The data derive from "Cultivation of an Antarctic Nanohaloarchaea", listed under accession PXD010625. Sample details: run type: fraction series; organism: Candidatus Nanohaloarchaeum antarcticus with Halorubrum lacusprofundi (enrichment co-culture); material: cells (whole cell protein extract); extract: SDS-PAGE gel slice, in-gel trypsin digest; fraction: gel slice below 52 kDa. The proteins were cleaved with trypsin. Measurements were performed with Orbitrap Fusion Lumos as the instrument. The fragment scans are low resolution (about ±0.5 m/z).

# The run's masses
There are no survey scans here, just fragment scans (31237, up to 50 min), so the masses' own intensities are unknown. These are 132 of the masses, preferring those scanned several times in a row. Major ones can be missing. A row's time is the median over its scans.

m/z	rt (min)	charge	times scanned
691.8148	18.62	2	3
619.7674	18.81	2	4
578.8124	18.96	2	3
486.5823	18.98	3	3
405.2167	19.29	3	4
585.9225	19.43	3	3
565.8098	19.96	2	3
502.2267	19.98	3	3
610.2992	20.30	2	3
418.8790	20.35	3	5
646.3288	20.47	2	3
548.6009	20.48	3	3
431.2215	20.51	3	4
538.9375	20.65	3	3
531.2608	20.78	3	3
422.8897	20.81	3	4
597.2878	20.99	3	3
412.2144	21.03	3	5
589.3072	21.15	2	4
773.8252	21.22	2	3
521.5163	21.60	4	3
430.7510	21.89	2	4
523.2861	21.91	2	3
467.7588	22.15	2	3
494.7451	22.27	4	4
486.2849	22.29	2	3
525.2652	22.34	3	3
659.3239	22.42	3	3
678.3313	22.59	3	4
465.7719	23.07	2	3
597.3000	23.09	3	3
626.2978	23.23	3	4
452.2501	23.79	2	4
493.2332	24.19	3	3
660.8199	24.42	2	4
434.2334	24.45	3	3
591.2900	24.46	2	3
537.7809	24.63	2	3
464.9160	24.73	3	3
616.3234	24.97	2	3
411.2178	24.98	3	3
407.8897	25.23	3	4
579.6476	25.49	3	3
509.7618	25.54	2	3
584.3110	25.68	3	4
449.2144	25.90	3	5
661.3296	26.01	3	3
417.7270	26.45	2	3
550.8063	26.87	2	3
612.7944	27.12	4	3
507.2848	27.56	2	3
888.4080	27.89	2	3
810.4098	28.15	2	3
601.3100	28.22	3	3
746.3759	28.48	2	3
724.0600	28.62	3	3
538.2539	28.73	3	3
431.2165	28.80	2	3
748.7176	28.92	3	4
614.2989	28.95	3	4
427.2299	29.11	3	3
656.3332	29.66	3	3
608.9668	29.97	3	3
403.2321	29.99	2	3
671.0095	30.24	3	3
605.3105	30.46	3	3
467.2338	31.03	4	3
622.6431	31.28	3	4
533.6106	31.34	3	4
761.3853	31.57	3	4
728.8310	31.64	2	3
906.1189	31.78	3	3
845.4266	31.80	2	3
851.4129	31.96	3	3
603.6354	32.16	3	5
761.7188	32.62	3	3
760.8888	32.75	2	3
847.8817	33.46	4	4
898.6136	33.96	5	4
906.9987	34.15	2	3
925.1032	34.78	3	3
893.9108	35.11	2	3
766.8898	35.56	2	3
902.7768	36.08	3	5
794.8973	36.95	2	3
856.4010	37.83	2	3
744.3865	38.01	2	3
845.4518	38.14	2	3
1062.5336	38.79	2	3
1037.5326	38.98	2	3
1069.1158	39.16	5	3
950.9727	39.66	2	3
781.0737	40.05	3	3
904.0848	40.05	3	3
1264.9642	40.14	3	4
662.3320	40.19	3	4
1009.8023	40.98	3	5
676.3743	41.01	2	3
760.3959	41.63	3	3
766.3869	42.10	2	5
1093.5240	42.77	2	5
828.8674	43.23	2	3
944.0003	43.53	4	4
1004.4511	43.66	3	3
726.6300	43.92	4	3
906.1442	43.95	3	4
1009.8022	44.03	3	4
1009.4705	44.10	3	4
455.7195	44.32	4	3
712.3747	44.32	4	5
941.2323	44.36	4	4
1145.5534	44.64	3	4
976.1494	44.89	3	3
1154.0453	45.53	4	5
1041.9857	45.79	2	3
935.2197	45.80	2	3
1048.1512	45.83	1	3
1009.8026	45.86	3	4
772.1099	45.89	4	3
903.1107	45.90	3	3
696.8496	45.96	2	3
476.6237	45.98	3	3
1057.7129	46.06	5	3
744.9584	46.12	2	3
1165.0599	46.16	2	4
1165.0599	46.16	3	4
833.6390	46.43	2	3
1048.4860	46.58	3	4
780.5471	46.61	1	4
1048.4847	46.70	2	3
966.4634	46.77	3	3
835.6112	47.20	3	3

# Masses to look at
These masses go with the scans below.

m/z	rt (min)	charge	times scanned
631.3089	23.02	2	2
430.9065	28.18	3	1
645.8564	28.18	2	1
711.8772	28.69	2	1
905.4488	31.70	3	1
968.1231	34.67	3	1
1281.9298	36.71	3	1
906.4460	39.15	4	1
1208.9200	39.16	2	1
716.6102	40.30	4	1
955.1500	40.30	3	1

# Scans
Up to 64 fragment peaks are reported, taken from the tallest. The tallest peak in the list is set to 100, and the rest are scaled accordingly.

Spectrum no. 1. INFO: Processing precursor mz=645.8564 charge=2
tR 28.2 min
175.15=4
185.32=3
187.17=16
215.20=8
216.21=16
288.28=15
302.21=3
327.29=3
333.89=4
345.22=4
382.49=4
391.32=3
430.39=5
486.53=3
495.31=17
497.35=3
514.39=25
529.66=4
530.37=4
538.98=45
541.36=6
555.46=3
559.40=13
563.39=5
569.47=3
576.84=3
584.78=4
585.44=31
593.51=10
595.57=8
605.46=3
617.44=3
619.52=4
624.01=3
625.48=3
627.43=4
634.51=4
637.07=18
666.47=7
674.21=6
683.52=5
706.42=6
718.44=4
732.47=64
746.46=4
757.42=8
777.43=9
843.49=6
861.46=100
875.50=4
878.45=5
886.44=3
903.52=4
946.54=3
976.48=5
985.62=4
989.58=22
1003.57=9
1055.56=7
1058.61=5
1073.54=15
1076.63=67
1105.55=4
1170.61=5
Likeliest peptide: TLSKEFAPEIR
How sure: 0.99
Assigned peaks: y1+ 175.15, a2+ 187.17, b2+ 215.20, y2+ 288.28, b3+ 302.21, b4+ 430.39, y8++ 495.31, y4-NH3+ 497.35, y4+ 514.39, y9++ 538.98, b5-H2O+ 541.36, b5+ 559.40, y5+ 585.44, y10++ 595.57, prec-H2O++ 637.07, b6+ 706.42, y6+ 732.47, b7+ 777.43, y7-H2O+ 843.49, y7+ 861.46, b9-H2O+ 985.62, y8+ 989.58, b9+ 1003.57, y9-H2O+ 1058.61, y9+ 1076.63

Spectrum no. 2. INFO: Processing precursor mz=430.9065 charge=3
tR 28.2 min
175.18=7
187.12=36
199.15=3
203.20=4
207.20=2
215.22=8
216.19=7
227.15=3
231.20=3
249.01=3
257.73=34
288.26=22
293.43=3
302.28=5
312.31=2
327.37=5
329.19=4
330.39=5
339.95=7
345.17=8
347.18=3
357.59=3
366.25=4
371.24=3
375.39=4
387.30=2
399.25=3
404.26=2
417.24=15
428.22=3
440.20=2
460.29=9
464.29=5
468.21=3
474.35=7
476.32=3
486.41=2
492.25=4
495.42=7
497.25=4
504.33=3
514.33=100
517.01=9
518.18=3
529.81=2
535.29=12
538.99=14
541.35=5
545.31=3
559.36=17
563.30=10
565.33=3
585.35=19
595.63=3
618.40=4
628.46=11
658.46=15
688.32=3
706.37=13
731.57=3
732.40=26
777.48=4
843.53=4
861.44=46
Same neutral mass as scan 1, in a different charge state and at about the same time. Shared peaks include scan 1's y1+, y2+, y4+, y5+, y6+, y7+, y8++ and y9++.
Likeliest peptide: TLSKEFAPEIR
How sure: 0.99
Assigned peaks: y1+ 175.18, a2+ 187.12, b2+ 215.22, y4++ 257.73, y2+ 288.26, b3+ 302.28, y3-H2O+ 399.25, y3+ 417.24, y8++ 495.42, y4+ 514.33, y9++ 538.99, b5-H2O+ 541.35, b5+ 559.36, y5+ 585.35, b6+ 706.37, y6+ 732.40, b7+ 777.48, y7+ 861.44

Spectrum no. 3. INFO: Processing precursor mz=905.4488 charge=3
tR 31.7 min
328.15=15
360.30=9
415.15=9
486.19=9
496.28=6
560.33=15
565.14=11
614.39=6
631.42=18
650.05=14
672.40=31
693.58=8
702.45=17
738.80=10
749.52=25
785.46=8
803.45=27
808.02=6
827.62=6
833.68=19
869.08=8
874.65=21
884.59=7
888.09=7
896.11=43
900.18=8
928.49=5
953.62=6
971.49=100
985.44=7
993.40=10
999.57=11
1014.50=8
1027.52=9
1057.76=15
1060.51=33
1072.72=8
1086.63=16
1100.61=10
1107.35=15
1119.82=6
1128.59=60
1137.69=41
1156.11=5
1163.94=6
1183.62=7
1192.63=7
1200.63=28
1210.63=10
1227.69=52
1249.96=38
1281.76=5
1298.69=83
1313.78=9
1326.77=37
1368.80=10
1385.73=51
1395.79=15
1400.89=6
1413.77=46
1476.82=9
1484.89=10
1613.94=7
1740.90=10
Likeliest peptide: LSAELDRDVEVVSPDDPATAAAEGAGR picked at isotope +3
How sure: 0.99
Assigned peaks: y4+ 360.30, b5-H2O+ 496.28, y6+ 560.33, b10++ 565.14, y7+ 631.42, y14++ 650.05, y15++ 693.58, y8+ 702.45, b7+ 785.46, y9+ 803.45, y10+ 874.65, y11-H2O+ 953.62, y11+ 971.49, b9+ 999.57, y12+ 1086.63, a10+ 1100.61, b10+ 1128.59, y23++ 1156.11, y13-H2O+ 1183.62, b11-NH3+ 1210.63, b11+ 1227.69, y14+ 1298.69, b12+ 1326.77, y15+ 1385.73, b13-H2O+ 1395.79, b13+ 1413.77, y16+ 1484.89, b16+ 1740.90

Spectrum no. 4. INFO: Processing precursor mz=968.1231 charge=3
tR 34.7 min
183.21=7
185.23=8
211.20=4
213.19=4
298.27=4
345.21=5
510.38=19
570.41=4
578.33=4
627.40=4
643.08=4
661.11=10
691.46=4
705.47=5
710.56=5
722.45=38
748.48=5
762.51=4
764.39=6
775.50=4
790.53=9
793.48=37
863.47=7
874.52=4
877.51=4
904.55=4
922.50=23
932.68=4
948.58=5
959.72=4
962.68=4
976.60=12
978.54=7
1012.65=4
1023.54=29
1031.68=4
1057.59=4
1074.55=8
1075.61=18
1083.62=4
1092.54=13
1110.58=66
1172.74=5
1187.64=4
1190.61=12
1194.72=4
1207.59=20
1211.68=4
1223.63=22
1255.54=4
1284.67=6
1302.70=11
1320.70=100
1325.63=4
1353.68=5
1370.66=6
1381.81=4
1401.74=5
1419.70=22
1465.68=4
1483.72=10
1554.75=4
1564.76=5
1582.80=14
Likeliest peptide: VIDGGKGYWVDNDYPLSTEAPDFTSR
How sure: 0.99
Assigned peaks: a2+ 185.23, b2+ 213.19, y3-H2O+ 345.21, y4+ 510.38, b6+ 570.41, b7+ 627.40, y12++ 661.11, y6-NH3+ 705.47, b13++ 710.56, y6+ 722.45, a8+ 762.51, y7-H2O+ 775.50, b8+ 790.53, y7+ 793.48, y8-H2O+ 904.55, y8+ 922.50, a9+ 948.58, b9+ 976.60, y9+ 1023.54, b10+ 1075.61, y10-H2O+ 1092.54, y10+ 1110.58, b11+ 1190.61, y11+ 1223.63, y12-H2O+ 1302.70, y12+ 1320.70, b13-H2O+ 1401.74, b13+ 1419.70, y13+ 1483.72, b14-H2O+ 1564.76, b14+ 1582.80

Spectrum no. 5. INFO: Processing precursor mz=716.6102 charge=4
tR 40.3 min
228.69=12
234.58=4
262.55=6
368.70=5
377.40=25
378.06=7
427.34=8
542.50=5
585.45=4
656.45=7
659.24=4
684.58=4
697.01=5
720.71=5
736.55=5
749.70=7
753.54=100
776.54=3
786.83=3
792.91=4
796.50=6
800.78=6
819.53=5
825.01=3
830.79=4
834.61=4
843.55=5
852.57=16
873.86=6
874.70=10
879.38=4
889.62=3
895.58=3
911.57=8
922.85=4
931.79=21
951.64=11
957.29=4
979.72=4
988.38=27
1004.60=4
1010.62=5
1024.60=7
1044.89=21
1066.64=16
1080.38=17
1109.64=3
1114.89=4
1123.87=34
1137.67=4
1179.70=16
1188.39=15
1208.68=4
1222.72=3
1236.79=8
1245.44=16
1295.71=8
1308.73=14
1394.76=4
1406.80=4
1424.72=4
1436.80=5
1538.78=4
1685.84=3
Likeliest peptide: INFNESALLDFYKELDVVPNHTER
How sure: 0.99
Assigned peaks: y6++ 377.40, y4+ 542.50, y5+ 656.45, y6-NH3+ 736.55, y6+ 753.54, b7+ 776.54, y13++ 800.78, y7+ 852.57, b8+ 889.62, y23-H2O+++ 911.57, y15++ 931.79, y8+ 951.64, b16++ 957.29, y16++ 988.38, y17++ 1044.89, y9+ 1066.64, y18++ 1080.38, y19++ 1123.87, y10+ 1179.70, y20++ 1188.39, y21++ 1245.44, y11+ 1308.73, y12+ 1436.80

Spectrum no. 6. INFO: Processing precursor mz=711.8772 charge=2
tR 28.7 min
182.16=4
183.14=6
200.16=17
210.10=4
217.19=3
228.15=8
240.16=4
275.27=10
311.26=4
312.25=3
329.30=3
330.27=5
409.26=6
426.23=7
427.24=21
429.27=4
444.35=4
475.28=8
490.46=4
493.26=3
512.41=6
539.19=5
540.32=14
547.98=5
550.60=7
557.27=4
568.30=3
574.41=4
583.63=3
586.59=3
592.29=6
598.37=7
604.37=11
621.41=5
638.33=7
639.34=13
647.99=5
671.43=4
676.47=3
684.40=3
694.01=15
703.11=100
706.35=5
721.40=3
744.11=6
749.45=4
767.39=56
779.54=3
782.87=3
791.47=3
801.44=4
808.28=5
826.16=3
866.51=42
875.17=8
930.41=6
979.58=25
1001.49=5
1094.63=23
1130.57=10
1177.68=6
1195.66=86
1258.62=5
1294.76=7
Likeliest peptide: QVTDLVYEAEKK
How sure: 0.99
Assigned peaks: a2+ 200.16, b2-H2O+ 210.10, b2+ 228.15, y2+ 275.27, b3-H2O+ 311.26, b3+ 329.30, b4-H2O+ 426.23, b4-NH3+ 427.24, b4+ 444.35, y4+ 475.28, y8++ 490.46, b5-NH3+ 540.32, y9++ 547.98, b5+ 557.27, y10++ 598.37, y5+ 604.37, b6-H2O+ 638.33, b6-NH3+ 639.34, y11++ 647.99, prec-H2O++ 703.11, y6-H2O+ 749.45, y6+ 767.39, a7+ 791.47, b7-H2O+ 801.44, y7+ 866.51, b8-H2O+ 930.41, y8+ 979.58, b9-H2O+ 1001.49, y9+ 1094.63, b10-H2O+ 1130.57, y10-H2O+ 1177.68, y10+ 1195.66, b11-H2O+ 1258.62, y11+ 1294.76

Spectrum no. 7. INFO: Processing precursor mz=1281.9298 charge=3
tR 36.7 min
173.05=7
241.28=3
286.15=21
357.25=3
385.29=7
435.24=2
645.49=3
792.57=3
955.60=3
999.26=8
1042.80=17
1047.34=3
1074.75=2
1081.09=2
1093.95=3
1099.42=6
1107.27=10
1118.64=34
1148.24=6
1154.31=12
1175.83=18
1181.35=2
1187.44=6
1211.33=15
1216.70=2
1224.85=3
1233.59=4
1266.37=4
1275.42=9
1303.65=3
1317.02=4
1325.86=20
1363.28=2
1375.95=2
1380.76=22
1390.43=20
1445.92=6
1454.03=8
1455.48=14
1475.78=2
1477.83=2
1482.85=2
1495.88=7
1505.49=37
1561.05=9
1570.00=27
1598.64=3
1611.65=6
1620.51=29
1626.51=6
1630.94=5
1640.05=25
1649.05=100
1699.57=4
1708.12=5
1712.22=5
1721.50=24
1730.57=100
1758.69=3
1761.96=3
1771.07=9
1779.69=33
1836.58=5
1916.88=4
Likeliest peptide: TAIVYGTETEETQAHESPTRFDFDYYFGTVVNR
How sure: 0.99
Assigned peaks: b2+ 173.05, b3+ 286.15, a4+ 357.25, b4+ 385.29, y6+ 645.49, y7+ 792.57, y8+ 955.60, y16++ 999.26, y17++ 1042.80, y18++ 1107.27, y9+ 1118.64, y29+++ 1154.31, y19++ 1175.83, y20++ 1211.33, y10+ 1233.59, y21-H2O++ 1266.37, y21++ 1275.42, y22++ 1325.86, y11+ 1380.76, y23++ 1390.43, y12+ 1495.88, y25++ 1505.49, y26-H2O++ or y26-NH3++ 1561.05, y26++ 1570.00, y27++ 1620.51, y28-H2O++ 1640.05, y28++ 1649.05, y29-H2O++ 1721.50, y29++ 1730.57, y30-H2O++ 1771.07, y30++ 1779.69, y31++ 1836.58

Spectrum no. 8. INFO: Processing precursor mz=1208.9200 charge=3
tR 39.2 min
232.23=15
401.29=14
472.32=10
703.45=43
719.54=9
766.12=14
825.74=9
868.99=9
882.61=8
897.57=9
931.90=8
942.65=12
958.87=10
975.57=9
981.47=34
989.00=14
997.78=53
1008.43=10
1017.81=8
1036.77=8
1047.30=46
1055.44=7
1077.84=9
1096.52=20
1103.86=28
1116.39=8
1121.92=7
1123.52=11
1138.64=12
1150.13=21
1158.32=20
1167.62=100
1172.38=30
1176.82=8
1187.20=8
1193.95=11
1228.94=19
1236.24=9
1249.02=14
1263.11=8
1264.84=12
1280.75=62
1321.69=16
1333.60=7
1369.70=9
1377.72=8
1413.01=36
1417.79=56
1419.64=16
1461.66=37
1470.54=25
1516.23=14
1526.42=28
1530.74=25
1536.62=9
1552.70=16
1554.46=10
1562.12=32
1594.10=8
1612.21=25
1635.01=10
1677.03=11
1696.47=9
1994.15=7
Likeliest peptide: TAVEVALDAAADRHDVETEVLHLADYDLATADGR picked at isotope +2
How sure: 0.90
Assigned peaks: y2+ 232.23, b4+ 401.29, a5+ 472.32, y7+ 703.45, y14++ 766.12, b17++ 882.61, y9+ 981.47, b19++ 997.78, b20++ 1047.30, y10+ 1096.52, b21++ 1103.86, y11+ 1167.62, b22++ 1172.38, b23++ 1228.94, y22++ 1249.02, y12+ 1280.75, b25++ 1321.69, y26++ 1413.01, y13+ 1417.79, y27++ 1470.54, y14+ 1530.74, b29++ 1552.70, y29++ 1562.12, y30++ 1612.21, b16+ 1635.01, b32++ 1696.47, b19+ 1994.15

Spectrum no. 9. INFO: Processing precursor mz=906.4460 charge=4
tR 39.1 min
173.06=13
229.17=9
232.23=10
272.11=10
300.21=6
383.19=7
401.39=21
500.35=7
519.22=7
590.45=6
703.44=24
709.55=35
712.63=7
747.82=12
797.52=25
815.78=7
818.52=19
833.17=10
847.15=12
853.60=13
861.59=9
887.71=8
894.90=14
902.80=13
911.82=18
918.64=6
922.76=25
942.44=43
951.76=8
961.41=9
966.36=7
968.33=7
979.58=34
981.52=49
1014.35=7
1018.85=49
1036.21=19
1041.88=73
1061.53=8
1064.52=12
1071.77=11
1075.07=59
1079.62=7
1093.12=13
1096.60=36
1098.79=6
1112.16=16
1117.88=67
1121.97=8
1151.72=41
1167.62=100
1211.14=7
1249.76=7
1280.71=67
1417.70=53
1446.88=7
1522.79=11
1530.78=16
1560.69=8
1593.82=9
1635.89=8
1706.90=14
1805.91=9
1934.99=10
Likeliest peptide: TAVEVALDAAADRHDVETEVLHLADYDLATADGR
How sure: 0.99
Assigned peaks: b2+ 173.06, y2+ 232.23, b3+ 272.11, b4-H2O+ 383.19, b5+ 500.35, y5+ 519.22, y6+ 590.45, y7+ 703.44, y13++ 709.55, y15++ 815.78, y8+ 818.52, y22+++ 833.17, y24+++ 894.90, y25+++ 918.64, y26+++ 942.44, y9+ 981.52, y29+++ 1041.88, y30+++ 1075.07, y10-NH3+ 1079.62, y20-H2O++ or b31+++ 1093.12, y10+ 1096.60, y31+++ 1117.88, y11+ 1167.62, y12+ 1280.71, y13+ 1417.70, y14+ 1530.78

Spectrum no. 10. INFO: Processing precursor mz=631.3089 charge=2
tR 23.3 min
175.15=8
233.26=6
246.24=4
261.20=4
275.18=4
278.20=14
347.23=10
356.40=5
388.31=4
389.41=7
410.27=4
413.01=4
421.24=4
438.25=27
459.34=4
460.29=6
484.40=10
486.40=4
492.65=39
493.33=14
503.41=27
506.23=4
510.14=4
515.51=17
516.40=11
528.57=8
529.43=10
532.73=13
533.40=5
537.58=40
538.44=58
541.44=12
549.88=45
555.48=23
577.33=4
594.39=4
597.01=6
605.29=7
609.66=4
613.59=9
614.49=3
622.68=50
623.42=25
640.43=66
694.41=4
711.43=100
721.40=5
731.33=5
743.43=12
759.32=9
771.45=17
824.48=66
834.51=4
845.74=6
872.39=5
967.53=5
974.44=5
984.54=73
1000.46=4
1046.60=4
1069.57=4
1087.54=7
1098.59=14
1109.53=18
Likeliest peptide: YNC[Carbamidomethyl]LAHNTIR
How sure: 0.99
Assigned peaks: y1+ 175.15, b2-NH3+ 261.20, b2+ 278.20, y6-H2O++ 347.23, y6++ 356.40, y3+ 389.41, a3+ 410.27, y7++ 413.01, b3-NH3+ 421.24, b3+ 438.25, y4-NH3+ 486.40, y8++ 492.65, y4+ 503.41, b4-H2O+ 533.40, y9++ 549.88, a5+ 594.39, b5-NH3+ 605.29, prec-H2O++ 622.68, y5+ 640.43, y6-NH3+ 694.41, y6+ 711.43, b6+ 759.32, y7+ 824.48, y8-NH3+ 967.53, b8+ 974.44, y8+ 984.54, b9-H2O+ 1069.57, b9+ 1087.54, y9+ 1098.59

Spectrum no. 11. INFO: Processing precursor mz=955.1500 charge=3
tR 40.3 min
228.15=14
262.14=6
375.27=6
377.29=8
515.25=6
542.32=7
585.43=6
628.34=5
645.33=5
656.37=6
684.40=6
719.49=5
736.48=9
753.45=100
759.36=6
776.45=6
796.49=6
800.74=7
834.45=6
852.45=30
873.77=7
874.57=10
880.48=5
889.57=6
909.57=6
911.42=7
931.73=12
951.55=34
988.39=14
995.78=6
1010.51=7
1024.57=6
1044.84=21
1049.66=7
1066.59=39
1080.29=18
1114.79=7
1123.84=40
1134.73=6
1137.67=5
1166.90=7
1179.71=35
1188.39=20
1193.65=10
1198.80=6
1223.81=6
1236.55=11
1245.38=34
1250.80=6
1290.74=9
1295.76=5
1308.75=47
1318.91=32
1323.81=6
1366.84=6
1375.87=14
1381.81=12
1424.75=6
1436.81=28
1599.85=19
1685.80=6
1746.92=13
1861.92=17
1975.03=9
The same neutral mass as scan 5, at another charge and at about the same time. The peaks in common include scan 5's y13++, y15++, y16++, y17++, y18++, y19++, y20++ and y21++.
Likeliest peptide: INFNESALLDFYKELDVVPNHTER
How sure: 0.99
Assigned peaks: b2+ 228.15, b3+ 375.27, y6++ 377.29, y4+ 542.32, y5+ 656.37, y6-NH3+ 736.48, y6+ 753.45, b7-NH3+ 759.36, b7+ 776.45, y13++ 800.74, y7+ 852.45, b8+ 889.57, y15++ 931.73, y8+ 951.55, y16++ 988.39, y17++ 1044.84, y9+ 1066.59, y18++ 1080.29, y19-H2O++ 1114.79, y19++ 1123.84, y10+ 1179.71, y20++ 1188.39, y21++ 1245.38, y11-H2O+ 1290.74, y11+ 1308.75, y22++ 1318.91, y23-H2O++ 1366.84, y23++ 1375.87, y12+ 1436.81, y13+ 1599.85, y14+ 1746.92, y15+ 1861.92, y16+ 1975.03

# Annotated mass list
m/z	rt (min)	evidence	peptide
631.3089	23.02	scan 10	YNC[Carbamidomethyl]LAHNTIR
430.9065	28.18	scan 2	TLSKEFAPEIR
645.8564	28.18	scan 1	TLSKEFAPEIR
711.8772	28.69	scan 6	QVTDLVYEAEKK
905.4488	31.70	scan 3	LSAELDRDVEVVSPDDPATAAAEGAGR picked at isotope +3
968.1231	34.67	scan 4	VIDGGKGYWVDNDYPLSTEAPDFTSR
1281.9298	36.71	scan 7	TAIVYGTETEETQAHESPTRFDFDYYFGTVVNR
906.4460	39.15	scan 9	TAVEVALDAAADRHDVETEVLHLADYDLATADGR
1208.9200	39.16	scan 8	TAVEVALDAAADRHDVETEVLHLADYDLATADGR picked at isotope +2
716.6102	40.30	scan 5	INFNESALLDFYKELDVVPNHTER
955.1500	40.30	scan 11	INFNESALLDFYKELDVVPNHTER